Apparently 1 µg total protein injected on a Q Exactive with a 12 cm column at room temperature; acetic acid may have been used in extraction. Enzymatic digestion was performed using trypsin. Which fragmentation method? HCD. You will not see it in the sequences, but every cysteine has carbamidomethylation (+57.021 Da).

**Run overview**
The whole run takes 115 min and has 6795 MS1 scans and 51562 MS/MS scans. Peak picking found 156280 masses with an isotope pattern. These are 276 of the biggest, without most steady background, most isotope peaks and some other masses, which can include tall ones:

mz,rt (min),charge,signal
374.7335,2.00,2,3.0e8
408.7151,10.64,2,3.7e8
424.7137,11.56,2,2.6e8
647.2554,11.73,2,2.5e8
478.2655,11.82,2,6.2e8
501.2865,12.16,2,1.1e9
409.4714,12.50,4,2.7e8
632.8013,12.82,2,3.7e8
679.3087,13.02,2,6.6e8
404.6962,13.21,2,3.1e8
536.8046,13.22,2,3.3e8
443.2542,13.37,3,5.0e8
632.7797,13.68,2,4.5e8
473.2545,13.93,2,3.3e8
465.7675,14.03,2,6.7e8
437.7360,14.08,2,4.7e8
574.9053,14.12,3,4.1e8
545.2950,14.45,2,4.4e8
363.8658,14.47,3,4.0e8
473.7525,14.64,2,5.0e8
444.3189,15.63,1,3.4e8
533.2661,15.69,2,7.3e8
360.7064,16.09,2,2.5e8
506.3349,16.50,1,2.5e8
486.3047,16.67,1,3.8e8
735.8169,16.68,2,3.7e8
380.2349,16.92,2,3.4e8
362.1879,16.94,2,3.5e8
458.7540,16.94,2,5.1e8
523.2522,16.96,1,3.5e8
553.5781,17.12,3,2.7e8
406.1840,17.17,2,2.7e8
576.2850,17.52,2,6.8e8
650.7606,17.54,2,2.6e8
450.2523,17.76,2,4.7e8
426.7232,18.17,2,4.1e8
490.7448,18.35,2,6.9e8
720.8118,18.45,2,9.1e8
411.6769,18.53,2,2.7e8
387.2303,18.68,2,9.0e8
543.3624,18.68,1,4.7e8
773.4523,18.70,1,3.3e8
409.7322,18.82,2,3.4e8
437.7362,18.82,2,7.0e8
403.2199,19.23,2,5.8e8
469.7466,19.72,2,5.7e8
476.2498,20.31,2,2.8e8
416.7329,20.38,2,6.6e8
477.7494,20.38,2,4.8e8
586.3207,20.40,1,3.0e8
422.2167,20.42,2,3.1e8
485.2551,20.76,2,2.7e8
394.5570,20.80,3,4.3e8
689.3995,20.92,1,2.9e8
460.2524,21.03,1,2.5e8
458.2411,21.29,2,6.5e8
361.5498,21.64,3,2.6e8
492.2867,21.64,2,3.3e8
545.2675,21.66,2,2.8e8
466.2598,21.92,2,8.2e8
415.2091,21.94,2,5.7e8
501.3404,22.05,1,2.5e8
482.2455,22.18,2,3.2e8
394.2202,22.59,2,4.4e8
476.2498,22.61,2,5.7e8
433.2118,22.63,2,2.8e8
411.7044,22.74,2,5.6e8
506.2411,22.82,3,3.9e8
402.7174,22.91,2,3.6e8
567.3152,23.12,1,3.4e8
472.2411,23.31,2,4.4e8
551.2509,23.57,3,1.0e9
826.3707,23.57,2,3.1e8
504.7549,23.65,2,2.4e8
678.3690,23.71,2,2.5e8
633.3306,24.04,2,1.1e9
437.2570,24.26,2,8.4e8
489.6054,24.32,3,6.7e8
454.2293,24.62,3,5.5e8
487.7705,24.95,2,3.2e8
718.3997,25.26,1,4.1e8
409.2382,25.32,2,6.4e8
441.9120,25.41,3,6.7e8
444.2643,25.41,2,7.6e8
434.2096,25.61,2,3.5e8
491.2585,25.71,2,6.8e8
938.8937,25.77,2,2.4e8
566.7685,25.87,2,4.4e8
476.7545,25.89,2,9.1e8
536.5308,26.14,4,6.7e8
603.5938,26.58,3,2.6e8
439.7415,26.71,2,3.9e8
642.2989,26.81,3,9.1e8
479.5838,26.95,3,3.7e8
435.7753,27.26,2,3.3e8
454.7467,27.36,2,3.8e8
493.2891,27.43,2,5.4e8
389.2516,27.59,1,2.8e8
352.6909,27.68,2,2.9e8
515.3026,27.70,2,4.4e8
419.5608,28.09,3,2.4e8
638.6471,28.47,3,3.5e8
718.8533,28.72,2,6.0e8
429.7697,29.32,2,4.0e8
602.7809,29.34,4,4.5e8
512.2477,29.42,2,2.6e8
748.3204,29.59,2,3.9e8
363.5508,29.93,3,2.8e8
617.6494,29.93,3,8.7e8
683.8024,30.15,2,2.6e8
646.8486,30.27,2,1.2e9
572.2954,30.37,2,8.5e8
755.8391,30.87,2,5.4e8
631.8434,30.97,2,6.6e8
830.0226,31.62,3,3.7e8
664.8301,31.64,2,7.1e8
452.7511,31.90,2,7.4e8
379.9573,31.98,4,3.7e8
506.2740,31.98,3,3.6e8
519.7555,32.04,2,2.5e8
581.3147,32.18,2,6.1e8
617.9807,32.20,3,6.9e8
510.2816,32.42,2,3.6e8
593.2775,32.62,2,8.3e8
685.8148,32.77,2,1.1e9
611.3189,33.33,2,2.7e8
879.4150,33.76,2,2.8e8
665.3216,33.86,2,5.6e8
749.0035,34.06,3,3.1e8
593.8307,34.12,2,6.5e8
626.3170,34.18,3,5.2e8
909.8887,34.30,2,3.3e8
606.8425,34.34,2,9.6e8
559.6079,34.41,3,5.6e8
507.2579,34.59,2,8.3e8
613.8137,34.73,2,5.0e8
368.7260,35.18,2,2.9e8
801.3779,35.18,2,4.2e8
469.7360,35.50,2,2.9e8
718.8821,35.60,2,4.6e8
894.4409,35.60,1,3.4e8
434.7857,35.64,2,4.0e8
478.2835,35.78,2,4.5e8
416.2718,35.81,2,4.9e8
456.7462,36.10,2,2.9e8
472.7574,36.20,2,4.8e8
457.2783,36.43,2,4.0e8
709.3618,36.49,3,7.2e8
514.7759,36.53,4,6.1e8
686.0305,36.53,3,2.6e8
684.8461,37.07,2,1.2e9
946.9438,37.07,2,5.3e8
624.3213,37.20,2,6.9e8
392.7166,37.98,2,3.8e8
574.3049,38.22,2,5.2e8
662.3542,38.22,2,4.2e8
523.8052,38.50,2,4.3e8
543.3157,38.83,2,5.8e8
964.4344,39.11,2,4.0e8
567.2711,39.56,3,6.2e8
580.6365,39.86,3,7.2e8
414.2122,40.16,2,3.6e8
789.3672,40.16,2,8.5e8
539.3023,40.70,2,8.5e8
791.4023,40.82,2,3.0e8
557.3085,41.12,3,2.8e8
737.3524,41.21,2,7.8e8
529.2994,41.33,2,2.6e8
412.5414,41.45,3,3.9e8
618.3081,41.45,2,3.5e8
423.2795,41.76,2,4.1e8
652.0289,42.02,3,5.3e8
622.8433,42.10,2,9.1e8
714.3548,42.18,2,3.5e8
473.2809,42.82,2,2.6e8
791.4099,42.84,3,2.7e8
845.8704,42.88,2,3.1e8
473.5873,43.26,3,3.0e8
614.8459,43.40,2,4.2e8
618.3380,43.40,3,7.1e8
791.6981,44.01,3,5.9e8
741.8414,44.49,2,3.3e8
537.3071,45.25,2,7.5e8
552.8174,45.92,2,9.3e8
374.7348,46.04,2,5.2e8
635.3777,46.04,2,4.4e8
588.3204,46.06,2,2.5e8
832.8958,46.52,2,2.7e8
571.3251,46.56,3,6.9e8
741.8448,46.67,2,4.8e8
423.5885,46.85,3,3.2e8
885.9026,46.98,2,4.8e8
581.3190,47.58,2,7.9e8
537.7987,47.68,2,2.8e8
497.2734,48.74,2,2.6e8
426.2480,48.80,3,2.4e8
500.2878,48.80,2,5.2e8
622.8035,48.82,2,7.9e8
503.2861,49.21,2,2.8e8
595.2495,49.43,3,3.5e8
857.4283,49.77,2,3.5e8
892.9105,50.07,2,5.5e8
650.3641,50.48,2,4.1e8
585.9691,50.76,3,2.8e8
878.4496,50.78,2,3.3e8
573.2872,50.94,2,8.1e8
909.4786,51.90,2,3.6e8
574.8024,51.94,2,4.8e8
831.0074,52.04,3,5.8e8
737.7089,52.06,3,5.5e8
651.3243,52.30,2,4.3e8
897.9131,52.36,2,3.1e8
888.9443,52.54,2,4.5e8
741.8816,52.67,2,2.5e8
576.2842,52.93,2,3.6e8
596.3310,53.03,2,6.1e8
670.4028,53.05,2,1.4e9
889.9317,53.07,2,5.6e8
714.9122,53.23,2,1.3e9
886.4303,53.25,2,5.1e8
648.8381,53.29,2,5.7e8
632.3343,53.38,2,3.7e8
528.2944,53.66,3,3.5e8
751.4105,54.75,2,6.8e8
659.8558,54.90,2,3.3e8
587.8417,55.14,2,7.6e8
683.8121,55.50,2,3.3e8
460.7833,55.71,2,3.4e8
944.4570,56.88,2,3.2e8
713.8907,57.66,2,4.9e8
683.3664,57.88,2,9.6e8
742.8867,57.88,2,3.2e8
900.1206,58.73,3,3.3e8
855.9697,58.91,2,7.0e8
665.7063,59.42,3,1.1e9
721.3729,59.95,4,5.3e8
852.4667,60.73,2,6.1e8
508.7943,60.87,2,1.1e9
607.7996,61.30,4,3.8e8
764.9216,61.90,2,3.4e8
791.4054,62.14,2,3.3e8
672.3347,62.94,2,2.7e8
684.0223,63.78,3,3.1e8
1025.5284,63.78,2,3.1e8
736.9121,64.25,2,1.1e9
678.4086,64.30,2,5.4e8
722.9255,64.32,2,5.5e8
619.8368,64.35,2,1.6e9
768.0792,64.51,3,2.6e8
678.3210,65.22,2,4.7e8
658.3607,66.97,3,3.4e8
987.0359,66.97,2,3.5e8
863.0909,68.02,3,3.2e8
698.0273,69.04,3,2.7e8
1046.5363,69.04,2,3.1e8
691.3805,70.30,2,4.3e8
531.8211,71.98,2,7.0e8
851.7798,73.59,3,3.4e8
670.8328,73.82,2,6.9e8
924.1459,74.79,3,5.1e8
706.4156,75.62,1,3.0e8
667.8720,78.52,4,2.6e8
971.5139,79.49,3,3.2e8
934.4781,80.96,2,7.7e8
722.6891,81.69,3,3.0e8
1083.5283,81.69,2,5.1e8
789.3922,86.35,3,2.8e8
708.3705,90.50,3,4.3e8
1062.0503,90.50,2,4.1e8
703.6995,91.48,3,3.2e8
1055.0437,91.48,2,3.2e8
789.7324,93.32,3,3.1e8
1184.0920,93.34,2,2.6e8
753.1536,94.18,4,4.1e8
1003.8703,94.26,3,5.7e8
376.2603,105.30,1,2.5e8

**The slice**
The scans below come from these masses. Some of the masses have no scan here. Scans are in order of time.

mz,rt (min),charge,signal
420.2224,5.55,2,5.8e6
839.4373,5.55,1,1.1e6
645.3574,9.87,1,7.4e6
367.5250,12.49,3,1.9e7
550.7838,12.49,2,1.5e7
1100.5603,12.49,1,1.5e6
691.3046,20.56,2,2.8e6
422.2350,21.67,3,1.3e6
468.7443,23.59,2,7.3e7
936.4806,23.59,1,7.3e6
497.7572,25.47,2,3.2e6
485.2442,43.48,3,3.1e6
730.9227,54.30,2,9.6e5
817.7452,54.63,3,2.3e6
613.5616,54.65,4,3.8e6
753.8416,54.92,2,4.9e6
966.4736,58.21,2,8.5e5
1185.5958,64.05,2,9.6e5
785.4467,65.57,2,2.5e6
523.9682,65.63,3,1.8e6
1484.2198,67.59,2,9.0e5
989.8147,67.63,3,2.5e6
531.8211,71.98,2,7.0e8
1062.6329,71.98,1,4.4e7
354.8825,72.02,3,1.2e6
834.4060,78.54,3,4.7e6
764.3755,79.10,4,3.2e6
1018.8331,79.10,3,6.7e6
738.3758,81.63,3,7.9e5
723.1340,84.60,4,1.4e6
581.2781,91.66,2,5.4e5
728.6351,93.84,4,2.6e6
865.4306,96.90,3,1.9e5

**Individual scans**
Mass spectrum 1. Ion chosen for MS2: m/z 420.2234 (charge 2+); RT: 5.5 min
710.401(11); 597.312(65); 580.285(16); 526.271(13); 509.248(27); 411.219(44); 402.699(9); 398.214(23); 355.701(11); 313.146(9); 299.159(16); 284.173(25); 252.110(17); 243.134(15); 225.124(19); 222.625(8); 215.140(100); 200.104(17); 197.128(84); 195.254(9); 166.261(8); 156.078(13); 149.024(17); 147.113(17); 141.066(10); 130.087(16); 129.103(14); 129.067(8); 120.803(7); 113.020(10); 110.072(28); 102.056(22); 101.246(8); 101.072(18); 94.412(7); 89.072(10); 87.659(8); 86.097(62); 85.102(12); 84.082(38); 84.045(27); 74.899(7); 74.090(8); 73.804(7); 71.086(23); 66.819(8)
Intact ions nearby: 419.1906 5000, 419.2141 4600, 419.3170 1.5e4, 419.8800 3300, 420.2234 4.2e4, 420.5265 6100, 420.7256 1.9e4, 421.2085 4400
Ions assigned:
ion	m/z
E-H2O immonium	84.045
K-NH3 immonium	84.082
L/I immonium	86.097
Q immonium	101.072
a1	102.056
H immonium	110.072
y1-H2O	129.103
y1-NH3	130.087
y1	147.113
internal AQ	200.104
a2	215.140
b2-H2O	225.124
b2	243.134
internal NH	252.110
y2	284.173
y5²⁺	299.159
y6²⁺	355.701
y3	398.214
prec-H2O²⁺	411.219
y4-NH3	509.248
y4	526.271
y5-NH3	580.285
y5	597.312
y6	710.401
Suggested sequence: ELAQNHK [firm, 99%]

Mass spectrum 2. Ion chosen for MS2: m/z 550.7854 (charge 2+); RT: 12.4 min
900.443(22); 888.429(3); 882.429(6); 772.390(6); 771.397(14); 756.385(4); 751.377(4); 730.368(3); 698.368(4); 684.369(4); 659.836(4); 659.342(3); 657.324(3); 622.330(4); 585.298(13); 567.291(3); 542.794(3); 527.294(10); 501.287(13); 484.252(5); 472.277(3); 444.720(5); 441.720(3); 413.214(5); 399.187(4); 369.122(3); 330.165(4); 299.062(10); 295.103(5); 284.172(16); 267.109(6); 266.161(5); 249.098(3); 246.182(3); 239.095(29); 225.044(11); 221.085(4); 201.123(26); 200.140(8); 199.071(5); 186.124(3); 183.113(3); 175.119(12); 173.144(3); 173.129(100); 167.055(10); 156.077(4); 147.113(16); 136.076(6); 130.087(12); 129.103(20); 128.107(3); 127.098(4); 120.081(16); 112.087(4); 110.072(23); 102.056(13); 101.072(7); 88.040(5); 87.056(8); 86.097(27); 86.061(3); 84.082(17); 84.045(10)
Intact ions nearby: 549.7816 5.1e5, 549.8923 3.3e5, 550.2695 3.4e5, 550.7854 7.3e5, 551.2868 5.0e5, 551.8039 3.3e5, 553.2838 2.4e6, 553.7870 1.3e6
Ions assigned:
ion	m/z
E-H2O immonium	84.045
K-NH3 immonium	84.082
L/I immonium	86.097
E immonium	102.056
H immonium	110.072
y1-H2O	129.103
y1-NH3	130.087
y1	147.113
a2	173.129
b2-H2O	183.113
b2	201.123
internal EH-H2O	249.098
y2-H2O	266.161
internal EH	267.109
y2	284.172
b3	330.165
b4-H2O	399.187
y3	413.214
y8-H2O²⁺	441.720
y4	484.252
y5-H2O	567.291
y5	585.298
y6	684.369
y7	771.397
y8-H2O	882.429
y8	900.443
Suggested sequence: SIESVTAEHK [firm, 99%]

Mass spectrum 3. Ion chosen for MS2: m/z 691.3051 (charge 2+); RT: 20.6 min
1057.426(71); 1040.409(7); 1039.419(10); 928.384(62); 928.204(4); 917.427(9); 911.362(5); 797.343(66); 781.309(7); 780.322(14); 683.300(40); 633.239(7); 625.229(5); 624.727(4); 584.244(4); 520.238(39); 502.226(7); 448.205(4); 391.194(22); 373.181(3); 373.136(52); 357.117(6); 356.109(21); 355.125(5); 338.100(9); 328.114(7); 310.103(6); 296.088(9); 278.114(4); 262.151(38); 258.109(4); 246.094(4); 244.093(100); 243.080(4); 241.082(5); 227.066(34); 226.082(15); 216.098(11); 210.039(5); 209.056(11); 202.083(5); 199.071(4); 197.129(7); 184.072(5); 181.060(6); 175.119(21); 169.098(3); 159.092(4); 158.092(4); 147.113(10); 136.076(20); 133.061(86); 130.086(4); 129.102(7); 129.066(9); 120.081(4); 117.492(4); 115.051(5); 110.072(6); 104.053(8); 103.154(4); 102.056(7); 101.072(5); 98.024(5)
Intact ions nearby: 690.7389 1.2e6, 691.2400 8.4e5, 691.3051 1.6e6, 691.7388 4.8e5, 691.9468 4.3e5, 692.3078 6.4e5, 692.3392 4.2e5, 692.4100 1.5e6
Ions assigned: no ion series assigned
Suggested sequence: not identified

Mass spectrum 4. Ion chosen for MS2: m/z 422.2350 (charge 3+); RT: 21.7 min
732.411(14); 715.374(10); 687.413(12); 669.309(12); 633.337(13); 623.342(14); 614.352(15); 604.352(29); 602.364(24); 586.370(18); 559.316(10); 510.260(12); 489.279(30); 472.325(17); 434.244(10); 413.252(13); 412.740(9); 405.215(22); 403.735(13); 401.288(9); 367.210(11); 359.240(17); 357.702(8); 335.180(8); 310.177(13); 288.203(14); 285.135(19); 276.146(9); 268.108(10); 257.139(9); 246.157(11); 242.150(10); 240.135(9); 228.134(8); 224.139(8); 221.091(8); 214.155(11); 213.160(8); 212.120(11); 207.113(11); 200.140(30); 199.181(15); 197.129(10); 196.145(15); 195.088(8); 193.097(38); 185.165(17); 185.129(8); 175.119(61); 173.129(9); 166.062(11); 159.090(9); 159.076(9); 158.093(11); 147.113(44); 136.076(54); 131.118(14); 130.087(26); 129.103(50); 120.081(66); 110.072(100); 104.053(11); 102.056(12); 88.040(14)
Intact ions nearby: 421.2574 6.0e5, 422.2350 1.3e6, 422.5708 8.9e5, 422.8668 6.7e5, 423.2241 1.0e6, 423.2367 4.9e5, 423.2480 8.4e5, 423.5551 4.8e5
Ions assigned:
ion	m/z
H immonium	110.072
F immonium	120.081
y1-NH3	158.093
y1	175.119
y2	246.157
a2	257.139
b2	285.135
y3	359.240
y7-H2O²⁺	403.735
y7²⁺	412.740
y4	472.325
y10²⁺	559.316
y5	586.370
y6	687.413
Suggested sequence: FHGVHTNILAR [firm, 99%]

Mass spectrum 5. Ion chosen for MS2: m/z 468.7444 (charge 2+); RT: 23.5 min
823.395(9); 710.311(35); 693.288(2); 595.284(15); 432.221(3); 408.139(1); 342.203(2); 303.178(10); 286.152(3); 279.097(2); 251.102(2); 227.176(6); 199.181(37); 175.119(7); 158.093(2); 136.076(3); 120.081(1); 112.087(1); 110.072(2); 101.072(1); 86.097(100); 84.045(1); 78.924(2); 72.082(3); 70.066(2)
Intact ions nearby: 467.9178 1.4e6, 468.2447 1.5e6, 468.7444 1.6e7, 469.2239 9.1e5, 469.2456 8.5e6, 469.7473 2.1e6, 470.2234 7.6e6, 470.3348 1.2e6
Ions assigned:
ion	m/z
E-H2O immonium	84.045
L/I immonium	86.097
Q immonium	101.072
R-NH3 immonium	112.087
Y immonium	136.076
y1-NH3	158.093
y1	175.119
a2	199.181
b2	227.176
internal DY-CO	251.102
internal DY	279.097
y2-NH3	286.152
y2	303.178
b3	342.203
internal DYE	408.139
y3	432.221
y4	595.284
y5-NH3	693.288
y5	710.311
y6	823.395
Suggested sequence: LLDYEQR [firm, 99%]

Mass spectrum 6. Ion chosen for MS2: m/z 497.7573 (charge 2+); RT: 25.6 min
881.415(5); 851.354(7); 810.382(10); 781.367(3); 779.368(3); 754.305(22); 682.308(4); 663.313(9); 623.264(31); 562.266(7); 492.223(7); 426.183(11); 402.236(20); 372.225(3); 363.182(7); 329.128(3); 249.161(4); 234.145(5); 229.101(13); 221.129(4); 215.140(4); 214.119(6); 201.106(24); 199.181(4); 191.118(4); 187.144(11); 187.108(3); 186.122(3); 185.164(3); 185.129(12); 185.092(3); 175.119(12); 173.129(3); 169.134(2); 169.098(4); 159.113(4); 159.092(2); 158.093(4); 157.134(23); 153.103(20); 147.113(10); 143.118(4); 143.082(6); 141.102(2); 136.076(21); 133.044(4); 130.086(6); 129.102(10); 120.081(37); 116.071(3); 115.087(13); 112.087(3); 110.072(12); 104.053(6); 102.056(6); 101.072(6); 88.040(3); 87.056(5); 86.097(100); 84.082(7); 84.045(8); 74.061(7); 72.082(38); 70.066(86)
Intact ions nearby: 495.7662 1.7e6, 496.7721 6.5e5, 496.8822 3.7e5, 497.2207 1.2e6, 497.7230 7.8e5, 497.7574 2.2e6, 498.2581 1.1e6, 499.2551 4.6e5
Ions assigned:
ion	m/z
P immonium	70.066
T immonium	74.061
K-NH3 immonium	84.082
L/I immonium	86.097
F immonium	120.081
y1-H2O	129.102
y1-NH3	130.086
C(cam) immonium	133.044
internal PA-CO	141.102
y1	147.113
a2	157.134
internal PA	169.098
b2	185.129
y2	234.145
internal CPA	329.128
y4	402.236
y5	562.266
y6	663.313
y7	810.382
y8	881.415
Suggested sequence: LAFTCPASK [firm, 99%]

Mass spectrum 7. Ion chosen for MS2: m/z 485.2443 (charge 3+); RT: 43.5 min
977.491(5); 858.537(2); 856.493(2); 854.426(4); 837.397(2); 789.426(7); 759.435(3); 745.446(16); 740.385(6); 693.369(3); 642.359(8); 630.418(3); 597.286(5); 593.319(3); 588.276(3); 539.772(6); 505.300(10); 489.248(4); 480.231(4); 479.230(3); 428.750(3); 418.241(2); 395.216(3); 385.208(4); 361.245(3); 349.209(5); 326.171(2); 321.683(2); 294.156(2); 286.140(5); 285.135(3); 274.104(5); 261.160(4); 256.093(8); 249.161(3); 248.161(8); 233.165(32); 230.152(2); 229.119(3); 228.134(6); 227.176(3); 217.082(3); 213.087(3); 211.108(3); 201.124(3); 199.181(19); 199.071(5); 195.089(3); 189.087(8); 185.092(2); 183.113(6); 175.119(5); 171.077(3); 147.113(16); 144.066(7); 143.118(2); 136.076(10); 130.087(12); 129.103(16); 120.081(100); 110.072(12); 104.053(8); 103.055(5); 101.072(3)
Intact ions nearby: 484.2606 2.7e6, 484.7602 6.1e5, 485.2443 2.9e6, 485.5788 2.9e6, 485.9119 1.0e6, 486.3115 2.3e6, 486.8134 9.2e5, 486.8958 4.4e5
Ions assigned:
ion	m/z
M immonium	104.053
H immonium	110.072
F immonium	120.081
y1-H2O	129.103
y1-NH3	130.087
y1	147.113
internal VT-H2O	183.113
internal DT-CO	189.087
internal HG	195.089
internal DT-H2O	199.071
internal VT	201.124
internal DT	217.082
internal ID	229.119
y2-H2O	230.152
a2	233.165
y2	248.161
internal DTG-H2O	256.093
b2	261.160
internal DTG	274.104
internal FH	285.135
internal HGV	294.156
y6²⁺	321.683
y3	349.209
y7²⁺	395.216
y9²⁺	489.248
y5	505.300
y10²⁺	539.772
y11-H2O²⁺	588.276
y11²⁺	597.286
y6	642.359
y7	789.426
y9	977.491
Suggested sequence: FIDTGMFHGVTTK [firm, 99%]

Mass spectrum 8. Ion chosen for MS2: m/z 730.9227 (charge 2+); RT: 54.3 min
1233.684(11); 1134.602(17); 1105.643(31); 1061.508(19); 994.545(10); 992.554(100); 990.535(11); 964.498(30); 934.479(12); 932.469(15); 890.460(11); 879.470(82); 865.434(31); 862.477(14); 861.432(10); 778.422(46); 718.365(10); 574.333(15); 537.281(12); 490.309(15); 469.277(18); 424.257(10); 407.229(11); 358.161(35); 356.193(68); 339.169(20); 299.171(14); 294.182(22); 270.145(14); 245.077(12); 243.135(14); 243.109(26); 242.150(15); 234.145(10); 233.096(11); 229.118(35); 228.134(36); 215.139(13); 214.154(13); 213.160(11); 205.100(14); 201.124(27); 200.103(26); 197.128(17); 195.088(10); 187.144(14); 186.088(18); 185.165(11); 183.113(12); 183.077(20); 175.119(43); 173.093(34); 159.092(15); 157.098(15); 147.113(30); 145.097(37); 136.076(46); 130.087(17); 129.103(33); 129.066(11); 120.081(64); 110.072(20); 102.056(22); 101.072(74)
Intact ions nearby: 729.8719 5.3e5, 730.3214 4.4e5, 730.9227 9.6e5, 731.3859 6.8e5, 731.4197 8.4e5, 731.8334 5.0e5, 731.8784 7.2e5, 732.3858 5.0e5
Ions assigned:
ion	m/z
Q immonium	101.072
F immonium	120.081
y1	175.119
b2	228.134
b3-NH3	339.169
b3	356.193
b4	469.277
y5	574.333
y7	778.422
y8	879.470
y9	992.554
y10	1105.643
Suggested sequence: LNQIITGFQSAIR [good, 90%]

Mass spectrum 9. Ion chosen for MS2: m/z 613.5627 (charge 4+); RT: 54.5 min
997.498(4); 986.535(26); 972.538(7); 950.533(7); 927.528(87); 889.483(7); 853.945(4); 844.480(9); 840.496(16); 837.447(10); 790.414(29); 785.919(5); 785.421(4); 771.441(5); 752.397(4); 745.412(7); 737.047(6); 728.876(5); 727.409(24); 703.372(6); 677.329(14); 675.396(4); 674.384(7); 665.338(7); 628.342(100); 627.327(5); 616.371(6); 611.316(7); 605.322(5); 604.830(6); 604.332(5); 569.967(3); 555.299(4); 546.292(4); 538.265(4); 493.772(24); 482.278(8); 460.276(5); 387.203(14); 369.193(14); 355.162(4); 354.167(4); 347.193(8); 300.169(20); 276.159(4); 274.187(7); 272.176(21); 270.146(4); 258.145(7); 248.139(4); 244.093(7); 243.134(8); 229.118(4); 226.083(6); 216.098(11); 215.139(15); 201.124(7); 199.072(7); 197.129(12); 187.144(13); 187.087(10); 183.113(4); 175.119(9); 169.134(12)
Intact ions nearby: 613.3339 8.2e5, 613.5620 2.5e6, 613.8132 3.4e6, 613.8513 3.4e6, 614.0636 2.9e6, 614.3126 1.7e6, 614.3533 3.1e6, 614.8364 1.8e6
Ions assigned:
ion	m/z
a2	216.098
b2-H2O	226.083
b2	244.093
y2-H2O	258.145
y2	276.159
y6-NH3²⁺	300.169
y3	347.193
y4	460.276
y10-H2O²⁺	546.292
y10²⁺	555.299
y6	616.371
y18³⁺	665.338
y7-H2O	727.409
y13²⁺	728.876
y7	745.412
y14²⁺	785.421
y14²⁺ 13C	785.919
y8	844.480
y15²⁺	853.945
y9	972.538
y18²⁺	997.498
Suggested sequence: NETLDATHLAEFHQVEGVIAEK [firm, 99%]
Probable co-eluting peptide: LWSLVPQEVR (2+, m/z 613.85): y1 175.119, y2 274.187, b3 387.203, y5 628.342, y7 840.496, y8 927.528

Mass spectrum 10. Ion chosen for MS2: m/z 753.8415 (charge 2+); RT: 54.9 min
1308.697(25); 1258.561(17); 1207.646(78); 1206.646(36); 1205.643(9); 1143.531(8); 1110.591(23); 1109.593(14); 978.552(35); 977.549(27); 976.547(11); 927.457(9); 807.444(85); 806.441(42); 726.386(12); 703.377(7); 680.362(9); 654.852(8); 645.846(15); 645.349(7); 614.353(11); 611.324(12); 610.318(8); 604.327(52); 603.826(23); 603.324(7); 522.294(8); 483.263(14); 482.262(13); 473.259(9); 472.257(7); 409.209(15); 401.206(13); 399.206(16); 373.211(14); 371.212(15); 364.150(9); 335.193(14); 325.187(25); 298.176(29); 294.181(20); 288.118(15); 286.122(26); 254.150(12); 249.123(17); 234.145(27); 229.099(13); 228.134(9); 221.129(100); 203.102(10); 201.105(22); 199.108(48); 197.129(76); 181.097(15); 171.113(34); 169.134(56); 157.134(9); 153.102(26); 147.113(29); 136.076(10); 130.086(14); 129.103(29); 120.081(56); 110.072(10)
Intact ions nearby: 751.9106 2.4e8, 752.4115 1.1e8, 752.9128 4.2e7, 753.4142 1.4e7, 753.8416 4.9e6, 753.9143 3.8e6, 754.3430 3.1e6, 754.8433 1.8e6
Ions assigned:
ion	m/z
F immonium	120.081
y1-H2O	129.103
y1-NH3	130.086
y1	147.113
a2	221.129
b2	249.123
y2	294.181
b3	364.150
y3	409.209
y4	522.294
y6	726.386
y8	927.457
y10	1143.531
y11	1258.561
Suggested sequence: TFDTDNSGFIDFK [firm, 99%]

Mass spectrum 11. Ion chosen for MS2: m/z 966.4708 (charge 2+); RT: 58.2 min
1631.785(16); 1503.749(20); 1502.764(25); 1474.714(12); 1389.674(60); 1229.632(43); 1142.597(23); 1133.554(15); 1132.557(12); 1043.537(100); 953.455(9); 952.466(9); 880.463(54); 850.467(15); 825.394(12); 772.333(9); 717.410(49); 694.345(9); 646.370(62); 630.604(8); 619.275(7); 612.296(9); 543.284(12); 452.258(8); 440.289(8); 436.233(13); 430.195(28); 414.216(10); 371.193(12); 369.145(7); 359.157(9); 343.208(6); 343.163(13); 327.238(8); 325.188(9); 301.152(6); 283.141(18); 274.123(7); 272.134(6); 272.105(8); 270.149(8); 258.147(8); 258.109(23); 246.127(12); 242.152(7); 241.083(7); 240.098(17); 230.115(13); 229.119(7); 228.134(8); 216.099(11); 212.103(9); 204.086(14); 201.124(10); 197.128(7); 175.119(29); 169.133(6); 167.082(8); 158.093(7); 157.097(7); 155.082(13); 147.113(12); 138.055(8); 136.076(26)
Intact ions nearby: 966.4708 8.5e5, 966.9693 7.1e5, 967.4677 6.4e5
Ions assigned:
ion	m/z
Y immonium	136.076
b2-H2O	155.082
y1-NH3	158.093
y1	175.119
internal TQ-H2O	212.103
internal IN	228.134
internal TQ	230.115
internal QE-H2O	240.098
internal LC-CO	246.127
internal QE	258.109
internal LC	274.123
b3-H2O	283.141
b3	301.152
internal PIN	325.188
internal TQE	359.157
internal QEL	371.193
b4	430.195
y3	436.233
b5	543.284
y5	646.370
y6	717.410
b7-H2O	772.333
y7	880.463
y8	1043.537
y9	1142.597
y10	1229.632
y11	1389.674
y12	1502.764
y13	1631.785
Suggested sequence: ATQELCSVYYAPINFR [firm, 99%]

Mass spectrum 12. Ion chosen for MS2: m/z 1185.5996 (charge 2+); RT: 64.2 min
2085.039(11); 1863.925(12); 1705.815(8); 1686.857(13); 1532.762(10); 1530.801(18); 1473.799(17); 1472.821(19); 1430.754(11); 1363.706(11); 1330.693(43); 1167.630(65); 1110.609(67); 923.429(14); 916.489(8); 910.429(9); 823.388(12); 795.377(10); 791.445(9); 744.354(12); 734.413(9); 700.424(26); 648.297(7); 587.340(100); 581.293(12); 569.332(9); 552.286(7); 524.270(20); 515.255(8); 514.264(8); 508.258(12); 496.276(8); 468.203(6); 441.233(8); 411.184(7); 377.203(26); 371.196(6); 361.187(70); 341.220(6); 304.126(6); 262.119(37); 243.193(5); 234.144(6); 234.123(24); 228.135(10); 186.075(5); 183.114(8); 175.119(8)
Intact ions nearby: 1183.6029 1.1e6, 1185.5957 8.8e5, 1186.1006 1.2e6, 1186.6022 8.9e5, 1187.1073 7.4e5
Ions assigned:
ion	m/z
a2	234.123
b2	262.119
b3	361.187
y3	377.203
internal PITE	441.233
b4	508.258
internal PPSEL	524.270
y5-H2O	569.332
y5	587.340
y6	700.424
y8	916.489
b9-H2O	923.429
y10	1110.609
y11	1167.630
y12	1330.693
y14	1530.801
Suggested sequence: NFVFSSSATVYGPPSELPITEK [firm, 99%]

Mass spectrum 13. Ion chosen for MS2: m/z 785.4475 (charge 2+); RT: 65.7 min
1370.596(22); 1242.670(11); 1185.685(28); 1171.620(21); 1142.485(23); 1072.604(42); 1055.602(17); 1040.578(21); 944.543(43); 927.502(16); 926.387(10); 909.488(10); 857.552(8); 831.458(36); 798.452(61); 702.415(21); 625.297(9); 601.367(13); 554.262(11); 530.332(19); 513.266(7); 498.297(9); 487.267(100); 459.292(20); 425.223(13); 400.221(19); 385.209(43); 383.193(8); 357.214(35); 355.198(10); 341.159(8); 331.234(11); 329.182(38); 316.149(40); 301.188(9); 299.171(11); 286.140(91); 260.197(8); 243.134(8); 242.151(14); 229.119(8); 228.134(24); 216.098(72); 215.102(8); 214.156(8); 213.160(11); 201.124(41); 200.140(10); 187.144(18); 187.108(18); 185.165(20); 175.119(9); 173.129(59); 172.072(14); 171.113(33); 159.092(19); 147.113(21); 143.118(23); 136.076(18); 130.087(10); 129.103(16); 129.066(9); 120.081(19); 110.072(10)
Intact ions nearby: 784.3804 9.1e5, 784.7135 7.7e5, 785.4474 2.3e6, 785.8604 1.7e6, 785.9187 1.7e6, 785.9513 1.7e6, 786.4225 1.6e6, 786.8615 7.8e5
Ions assigned:
ion	m/z
y1-H2O	129.103
y1-NH3	130.087
a2	143.118
y1	147.113
b2	171.113
y2	260.197
b3	286.140
y3	331.234
a4	357.214
b4	385.209
y5	459.292
b5	498.297
y6	530.332
y7	601.367
y8	702.415
y9	831.458
y10	944.543
y11	1072.604
y12	1185.685
Suggested sequence: GLDVIQLETAAGAAIK [firm, 99%]
Probable co-eluting peptide: TNLAMLEPTLPGWK (2+, m/z 785.92): b2 216.098, b3 329.182, b4 400.221, y4 487.267, y7 798.452, y9 1040.578, y10 1171.620

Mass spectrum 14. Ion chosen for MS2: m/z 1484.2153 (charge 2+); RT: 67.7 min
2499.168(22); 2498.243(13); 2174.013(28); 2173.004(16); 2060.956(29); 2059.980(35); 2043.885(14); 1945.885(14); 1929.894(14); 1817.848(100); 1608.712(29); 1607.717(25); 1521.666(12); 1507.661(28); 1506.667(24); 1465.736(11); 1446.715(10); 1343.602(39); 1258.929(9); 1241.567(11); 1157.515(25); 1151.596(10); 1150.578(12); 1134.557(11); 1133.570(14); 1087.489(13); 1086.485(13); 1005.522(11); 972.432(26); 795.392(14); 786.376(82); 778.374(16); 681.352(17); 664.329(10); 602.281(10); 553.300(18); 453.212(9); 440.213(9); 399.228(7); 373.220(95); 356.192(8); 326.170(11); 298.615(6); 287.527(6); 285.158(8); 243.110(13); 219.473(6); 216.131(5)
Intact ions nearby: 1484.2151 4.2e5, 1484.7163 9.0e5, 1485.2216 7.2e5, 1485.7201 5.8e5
Ions assigned:
ion	m/z
b3	243.110
internal GIN	285.158
internal PDL	326.170
b4	356.192
y3	373.220
internal INPD	440.213
b5-NH3	453.212
internal PDLLN	553.300
y5	602.281
internal PDLLNQ	681.352
b8-NH3	778.374
y7	786.376
b8	795.392
y9	972.432
y10	1086.485
y10 13C	1087.489
b11-NH3	1133.570
y20-H2O²⁺	1134.557
b11	1150.578
y11	1157.515
y12	1343.602
y26-H2O²⁺	1446.715
y13	1506.667
y13 13C	1507.661
y14	1607.717
y14 13C	1608.712
y16	1817.848
y17	1945.885
y18	2059.980
y19	2173.004
y19 13C	2174.013
y22	2498.243
Suggested sequence: GQGINPDLLNQPITYWANGEPSNDPTR [firm, 99%]

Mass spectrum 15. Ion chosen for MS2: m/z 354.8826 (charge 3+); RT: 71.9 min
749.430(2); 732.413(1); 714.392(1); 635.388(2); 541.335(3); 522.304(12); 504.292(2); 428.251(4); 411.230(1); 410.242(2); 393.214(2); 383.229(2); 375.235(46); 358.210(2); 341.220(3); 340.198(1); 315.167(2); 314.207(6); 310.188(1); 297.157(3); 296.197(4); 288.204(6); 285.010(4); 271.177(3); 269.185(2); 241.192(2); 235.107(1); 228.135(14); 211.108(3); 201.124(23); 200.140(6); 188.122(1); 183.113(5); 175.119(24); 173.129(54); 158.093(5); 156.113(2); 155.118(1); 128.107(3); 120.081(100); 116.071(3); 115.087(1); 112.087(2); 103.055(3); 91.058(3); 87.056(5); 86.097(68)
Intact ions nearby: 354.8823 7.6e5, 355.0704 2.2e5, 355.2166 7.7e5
Ions assigned:
ion	m/z
L/I immonium	86.097
N immonium	87.056
R-NH3 immonium	112.087
F immonium	120.081
y1-NH3	158.093
a2	173.129
y1	175.119
b2-H2O	183.113
y3²⁺	188.122
internal LN-CO	200.140
b2	201.124
internal LN	228.135
internal FS	235.107
y2-NH3	271.177
y2	288.204
b3-H2O	296.197
b3	314.207
internal ILN	341.220
y3-NH3	358.210
y3	375.235
b4-H2O	410.242
b4	428.251
y4-H2O	504.292
y4	522.304
b5	541.335
y5	635.388
y6	749.430
Suggested sequence: SILNLFSLR [firm, 99%]

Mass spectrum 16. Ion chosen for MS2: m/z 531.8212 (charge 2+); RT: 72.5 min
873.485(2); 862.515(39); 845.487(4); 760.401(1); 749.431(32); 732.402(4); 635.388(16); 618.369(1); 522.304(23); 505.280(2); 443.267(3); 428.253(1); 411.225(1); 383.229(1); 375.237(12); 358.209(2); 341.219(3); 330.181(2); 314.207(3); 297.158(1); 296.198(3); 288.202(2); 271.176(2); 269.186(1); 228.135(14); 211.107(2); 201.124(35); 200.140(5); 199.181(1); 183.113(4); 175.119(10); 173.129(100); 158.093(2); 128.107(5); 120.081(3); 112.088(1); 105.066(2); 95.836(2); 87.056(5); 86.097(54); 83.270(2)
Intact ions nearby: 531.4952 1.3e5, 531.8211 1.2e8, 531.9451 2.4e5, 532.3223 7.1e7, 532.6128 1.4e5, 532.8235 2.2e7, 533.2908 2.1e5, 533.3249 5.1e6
The same neutral mass as scan 15, in a different charge state. Recurring here: that scan's b3, b4, y1, y2, y3, y4, y5 and y6.
Ions assigned:
ion	m/z
L/I immonium	86.097
N immonium	87.056
R-NH3 immonium	112.088
F immonium	120.081
y1-NH3	158.093
a2	173.129
y1	175.119
b2-H2O	183.113
internal LN-CO	200.140
b2	201.124
internal LN	228.135
y2-NH3	271.176
y2	288.202
b3-H2O	296.198
b3	314.207
internal ILN	341.219
y3-NH3	358.209
y3	375.237
b4-NH3	411.225
b4	428.253
y4-NH3	505.280
y4	522.304
y5	635.388
y6-NH3	732.402
y6	749.431
y7-NH3	845.487
y7	862.515
Suggested sequence: SILNLFSLR [firm, 99%]

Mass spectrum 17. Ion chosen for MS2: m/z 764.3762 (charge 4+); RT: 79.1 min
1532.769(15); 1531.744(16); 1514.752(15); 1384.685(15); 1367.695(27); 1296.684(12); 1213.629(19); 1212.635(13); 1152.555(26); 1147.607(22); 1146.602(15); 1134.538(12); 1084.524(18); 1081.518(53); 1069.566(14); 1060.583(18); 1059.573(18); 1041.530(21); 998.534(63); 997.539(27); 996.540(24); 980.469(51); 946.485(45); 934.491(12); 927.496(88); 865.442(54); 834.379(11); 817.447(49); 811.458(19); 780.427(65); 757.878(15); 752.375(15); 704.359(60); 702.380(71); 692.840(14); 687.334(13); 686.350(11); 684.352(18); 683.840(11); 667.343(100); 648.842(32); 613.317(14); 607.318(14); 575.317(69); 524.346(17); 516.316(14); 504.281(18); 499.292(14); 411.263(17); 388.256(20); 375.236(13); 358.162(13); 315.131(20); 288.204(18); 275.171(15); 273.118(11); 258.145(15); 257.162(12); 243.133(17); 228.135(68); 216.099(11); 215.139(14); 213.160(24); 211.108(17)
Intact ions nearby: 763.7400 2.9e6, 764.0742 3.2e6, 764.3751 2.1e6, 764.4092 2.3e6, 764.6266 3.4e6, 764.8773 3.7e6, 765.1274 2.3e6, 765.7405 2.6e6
Ions assigned:
ion	m/z
b2-NH3	211.108
b2	228.135
y2-H2O	257.162
y2-NH3	258.145
internal GSQ	273.118
y2	275.171
internal GEQ	315.131
internal LDE	358.162
y3	388.256
y4-NH3	499.292
y4	516.316
b12-H2O²⁺	683.840
b12²⁺	692.840
y6	702.380
y7	865.442
y8	980.469
y9	1081.518
y10-H2O	1134.538
y10	1152.555
b12	1384.685
b13	1531.744
Suggested sequence: LNLDEIVAHYDTFVGSQATDYGEQLQK [good, 90%]
Probable co-eluting peptide: IPTVISAEGQFSLELEGTELR (3+, m/z 763.74): y2 288.204, b4 411.263, b5 524.346, y5 575.317, y6 704.359, b8 811.458, y7 817.447, y8 946.485, b10 996.540, y9 1059.573, y10 1146.602

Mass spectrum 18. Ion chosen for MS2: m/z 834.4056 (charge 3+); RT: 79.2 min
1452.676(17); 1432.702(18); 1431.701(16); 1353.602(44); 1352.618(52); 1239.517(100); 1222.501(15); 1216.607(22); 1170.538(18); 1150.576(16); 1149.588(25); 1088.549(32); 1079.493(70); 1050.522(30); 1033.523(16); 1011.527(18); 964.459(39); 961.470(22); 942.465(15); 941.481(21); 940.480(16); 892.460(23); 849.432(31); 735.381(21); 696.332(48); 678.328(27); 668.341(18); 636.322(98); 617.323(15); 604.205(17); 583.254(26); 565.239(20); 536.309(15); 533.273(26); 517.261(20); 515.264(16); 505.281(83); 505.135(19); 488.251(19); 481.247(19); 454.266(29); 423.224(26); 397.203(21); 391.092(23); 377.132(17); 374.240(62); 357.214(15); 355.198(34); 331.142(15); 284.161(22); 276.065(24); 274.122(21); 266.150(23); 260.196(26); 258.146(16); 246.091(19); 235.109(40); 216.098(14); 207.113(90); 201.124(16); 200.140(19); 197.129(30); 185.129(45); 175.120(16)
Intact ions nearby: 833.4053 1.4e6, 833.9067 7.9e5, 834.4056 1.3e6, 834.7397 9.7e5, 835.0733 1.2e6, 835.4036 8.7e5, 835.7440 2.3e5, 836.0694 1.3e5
Ions assigned:
ion	m/z
b2	185.129
internal PV	197.129
internal LS	201.124
internal MN	246.091
internal LSG	258.146
y2	260.196
internal PVS-H2O	266.150
internal LC	274.122
internal CD	276.065
internal PVS	284.161
internal PVSA	355.198
y3-NH3	357.214
y3	374.240
internal MMN	377.132
internal CDD	391.092
internal PVSAV	454.266
y4-NH3	488.251
internal CDDN	505.135
y4	505.281
b6-H2O	515.264
b6	533.273
y5	636.322
a7	668.341
b7-H2O	678.328
b7	696.332
y6	735.381
y7	849.432
b9	892.460
b10-H2O	961.470
y8	964.459
b11	1050.522
y9	1079.493
b12	1149.588
y10-NH3	1222.501
y10	1239.517
y11	1352.618
Suggested sequence: ALSGGFYPVSAVLCDDNVMMNIK [firm, 99%]

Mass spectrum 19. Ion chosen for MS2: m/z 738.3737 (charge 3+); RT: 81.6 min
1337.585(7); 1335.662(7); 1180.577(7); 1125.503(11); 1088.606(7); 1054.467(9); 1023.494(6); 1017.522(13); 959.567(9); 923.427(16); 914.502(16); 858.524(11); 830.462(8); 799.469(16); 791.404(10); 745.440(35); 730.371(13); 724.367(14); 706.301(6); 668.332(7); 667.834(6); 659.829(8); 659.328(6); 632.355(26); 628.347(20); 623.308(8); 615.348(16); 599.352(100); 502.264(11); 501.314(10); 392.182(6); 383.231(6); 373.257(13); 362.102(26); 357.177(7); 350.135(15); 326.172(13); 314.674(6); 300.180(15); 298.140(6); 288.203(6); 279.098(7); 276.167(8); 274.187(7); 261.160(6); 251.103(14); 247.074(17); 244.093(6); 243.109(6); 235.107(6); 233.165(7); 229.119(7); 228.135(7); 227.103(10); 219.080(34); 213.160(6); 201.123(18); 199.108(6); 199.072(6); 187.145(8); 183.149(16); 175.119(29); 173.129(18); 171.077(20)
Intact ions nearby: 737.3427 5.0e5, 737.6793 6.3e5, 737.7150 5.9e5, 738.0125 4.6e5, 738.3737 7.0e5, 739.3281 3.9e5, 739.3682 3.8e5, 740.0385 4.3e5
Ions assigned:
ion	m/z
y1	175.119
b2	213.160
y2	288.203
internal DDM	362.102
y4	501.314
y5	632.355
y6	745.440
y7	858.524
b9	923.427
y8	959.567
b10	1054.467
y9	1088.606
b11	1125.503
b13-H2O	1337.585
Suggested sequence: LVTGHNADDMAETLLMNVLR [firm, 99%]

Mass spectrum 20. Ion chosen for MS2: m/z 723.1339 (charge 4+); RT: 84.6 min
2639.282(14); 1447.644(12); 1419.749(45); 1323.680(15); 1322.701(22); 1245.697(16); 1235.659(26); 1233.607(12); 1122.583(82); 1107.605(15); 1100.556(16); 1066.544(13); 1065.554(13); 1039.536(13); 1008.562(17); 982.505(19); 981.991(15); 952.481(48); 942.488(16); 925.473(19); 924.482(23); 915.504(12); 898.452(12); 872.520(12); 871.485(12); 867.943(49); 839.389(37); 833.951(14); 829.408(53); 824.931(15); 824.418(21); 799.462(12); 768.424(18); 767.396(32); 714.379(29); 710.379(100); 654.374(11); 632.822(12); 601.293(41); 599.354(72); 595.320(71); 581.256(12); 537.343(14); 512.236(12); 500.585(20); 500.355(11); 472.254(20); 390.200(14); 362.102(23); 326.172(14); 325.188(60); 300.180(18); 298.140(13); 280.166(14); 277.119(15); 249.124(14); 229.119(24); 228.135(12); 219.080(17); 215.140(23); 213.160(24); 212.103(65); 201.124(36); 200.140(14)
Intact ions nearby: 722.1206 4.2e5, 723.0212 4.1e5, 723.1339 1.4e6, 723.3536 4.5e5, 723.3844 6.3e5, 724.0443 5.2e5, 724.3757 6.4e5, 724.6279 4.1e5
Ions assigned:
ion	m/z
b2	213.160
internal LPN	325.188
internal LFE	390.200
internal PNLF	472.254
b5	537.343
y4	595.320
y12²⁺	710.379
internal PNLFEL	714.379
y13²⁺	767.396
y14²⁺	824.418
y6	839.389
y15²⁺	867.943
y16²⁺	924.482
y7	952.481
y17²⁺	981.991
y8	1065.554
y9	1122.583
y10	1235.659
y11	1322.701
y12	1419.749
Suggested sequence: VLPNLFELDLSNNPSLGLLEDYREK at M+1 [firm, 99%]

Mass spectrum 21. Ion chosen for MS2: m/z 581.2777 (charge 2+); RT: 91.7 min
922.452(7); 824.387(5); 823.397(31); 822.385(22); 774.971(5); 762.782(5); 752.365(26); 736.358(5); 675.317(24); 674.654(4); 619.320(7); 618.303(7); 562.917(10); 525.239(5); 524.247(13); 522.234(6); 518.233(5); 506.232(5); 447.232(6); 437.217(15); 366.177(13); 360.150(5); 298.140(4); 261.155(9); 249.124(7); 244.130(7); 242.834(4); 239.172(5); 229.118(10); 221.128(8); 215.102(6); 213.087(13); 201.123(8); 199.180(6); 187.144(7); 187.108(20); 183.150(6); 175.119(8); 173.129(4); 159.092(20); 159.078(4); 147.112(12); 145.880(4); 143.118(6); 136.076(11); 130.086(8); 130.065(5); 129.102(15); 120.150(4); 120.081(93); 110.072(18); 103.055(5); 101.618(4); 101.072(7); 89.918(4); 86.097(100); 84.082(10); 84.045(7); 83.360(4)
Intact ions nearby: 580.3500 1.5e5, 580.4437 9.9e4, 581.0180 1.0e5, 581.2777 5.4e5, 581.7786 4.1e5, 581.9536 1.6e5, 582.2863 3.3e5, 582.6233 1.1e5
Ions assigned: no ion series assigned
Suggested sequence: no reliable match
A peptide near this m/z would explain some peaks: DLHASLDAVFGGNWNK (3+, m/z 581.95): y1 147.112, b2 229.118, y2 261.155, b3 366.177, b4 437.217, y3 447.232, b5 524.247, y5 618.303, y6 675.317, y7 822.385, b8 823.397

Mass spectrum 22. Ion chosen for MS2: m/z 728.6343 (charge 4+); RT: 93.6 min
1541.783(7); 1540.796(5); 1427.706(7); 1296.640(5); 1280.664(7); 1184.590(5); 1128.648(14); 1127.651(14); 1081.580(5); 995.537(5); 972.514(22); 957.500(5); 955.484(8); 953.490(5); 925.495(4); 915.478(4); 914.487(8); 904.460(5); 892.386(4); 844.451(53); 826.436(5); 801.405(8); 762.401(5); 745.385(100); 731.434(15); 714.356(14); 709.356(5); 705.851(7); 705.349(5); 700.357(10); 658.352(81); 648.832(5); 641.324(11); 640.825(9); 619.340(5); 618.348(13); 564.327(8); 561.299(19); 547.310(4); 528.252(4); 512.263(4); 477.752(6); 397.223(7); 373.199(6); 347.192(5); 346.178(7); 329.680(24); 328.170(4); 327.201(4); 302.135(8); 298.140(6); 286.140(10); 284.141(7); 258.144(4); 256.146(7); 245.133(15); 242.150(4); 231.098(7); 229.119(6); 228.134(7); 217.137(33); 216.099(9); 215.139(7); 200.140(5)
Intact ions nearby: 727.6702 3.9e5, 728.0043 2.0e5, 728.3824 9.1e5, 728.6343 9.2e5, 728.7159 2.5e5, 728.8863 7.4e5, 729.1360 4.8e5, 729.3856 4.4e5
Ions assigned:
ion	m/z
internal QV-CO	200.140
internal LT	215.139
a2	217.137
internal QV	228.134
internal LD	229.119
internal TE	231.098
internal LQ	242.150
b2	245.133
internal SGL	258.144
internal LDG	286.140
internal TEA	302.135
b3-H2O	328.170
y6²⁺	329.680
b3	346.178
y7²⁺	373.199
y9-H2O²⁺	477.752
internal IHNF	512.263
b5-H2O	528.252
y5	561.299
b12²⁺	640.825
y6-NH3	641.324
y6	658.352
b13-H2O²⁺	705.349
b13-NH3²⁺	705.851
b13²⁺	714.356
y7	745.385
y8-H2O	826.436
y8	844.451
b17-H2O²⁺	904.460
y9-NH3	955.484
y9	972.514
b13	1427.706
b14	1540.796
Suggested sequence: MLTEAAEGLIHNFILDGLQVSPSGLER at M+1 [good, 90%]

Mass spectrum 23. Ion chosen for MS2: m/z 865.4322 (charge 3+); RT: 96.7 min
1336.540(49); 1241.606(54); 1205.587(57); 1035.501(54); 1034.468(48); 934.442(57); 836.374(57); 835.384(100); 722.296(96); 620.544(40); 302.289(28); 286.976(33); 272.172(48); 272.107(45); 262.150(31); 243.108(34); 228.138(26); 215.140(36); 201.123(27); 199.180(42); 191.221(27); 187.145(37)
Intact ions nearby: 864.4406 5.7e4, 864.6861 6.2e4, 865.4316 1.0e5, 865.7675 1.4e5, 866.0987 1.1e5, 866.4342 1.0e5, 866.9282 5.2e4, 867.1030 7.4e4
Ions assigned:
ion	m/z
a2	187.145
internal TV	201.123
b2	215.140
internal NQ	243.108
y2	262.150
y6	722.296
y7	835.384
y8	934.442
y9	1035.501
y11	1205.587
Suggested sequence: TLEEVNQLLDSM[Oxidation]GLTVLSEEDSR [good, 90%]

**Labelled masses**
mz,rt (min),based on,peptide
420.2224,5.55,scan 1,ELAQNHK
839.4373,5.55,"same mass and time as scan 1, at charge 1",ELAQNHK
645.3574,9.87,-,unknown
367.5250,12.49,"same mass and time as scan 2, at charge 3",SIESVTAEHK
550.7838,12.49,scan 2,SIESVTAEHK
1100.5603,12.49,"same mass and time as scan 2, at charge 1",SIESVTAEHK
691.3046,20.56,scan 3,unknown
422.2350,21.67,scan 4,FHGVHTNILAR
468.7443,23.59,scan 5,LLDYEQR
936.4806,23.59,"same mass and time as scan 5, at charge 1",LLDYEQR
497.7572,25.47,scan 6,LAFTCPASK
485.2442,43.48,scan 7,FIDTGMFHGVTTK
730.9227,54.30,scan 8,LNQIITGFQSAIR
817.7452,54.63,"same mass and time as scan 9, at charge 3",NETLDATHLAEFHQVEGVIAEK
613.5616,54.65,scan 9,NETLDATHLAEFHQVEGVIAEK
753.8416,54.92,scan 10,TFDTDNSGFIDFK
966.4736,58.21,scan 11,ATQELCSVYYAPINFR
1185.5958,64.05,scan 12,NFVFSSSATVYGPPSELPITEK
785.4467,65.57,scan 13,GLDVIQLETAAGAAIK
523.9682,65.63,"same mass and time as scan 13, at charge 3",GLDVIQLETAAGAAIK
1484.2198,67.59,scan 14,GQGINPDLLNQPITYWANGEPSNDPTR
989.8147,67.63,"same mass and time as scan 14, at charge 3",GQGINPDLLNQPITYWANGEPSNDPTR
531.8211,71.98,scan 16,SILNLFSLR
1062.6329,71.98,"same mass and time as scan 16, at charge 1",SILNLFSLR
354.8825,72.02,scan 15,SILNLFSLR
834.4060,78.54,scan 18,ALSGGFYPVSAVLCDDNVMMNIK
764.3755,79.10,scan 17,LNLDEIVAHYDTFVGSQATDYGEQLQK
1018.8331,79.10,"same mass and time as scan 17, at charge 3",LNLDEIVAHYDTFVGSQATDYGEQLQK
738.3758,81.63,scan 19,LVTGHNADDMAETLLMNVLR
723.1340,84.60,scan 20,VLPNLFELDLSNNPSLGLLEDYREK at M+1
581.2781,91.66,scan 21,unknown
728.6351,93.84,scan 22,MLTEAAEGLIHNFILDGLQVSPSGLER at M+1
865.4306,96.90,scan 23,TLEEVNQLLDSM[Oxidation]GLTVLSEEDSR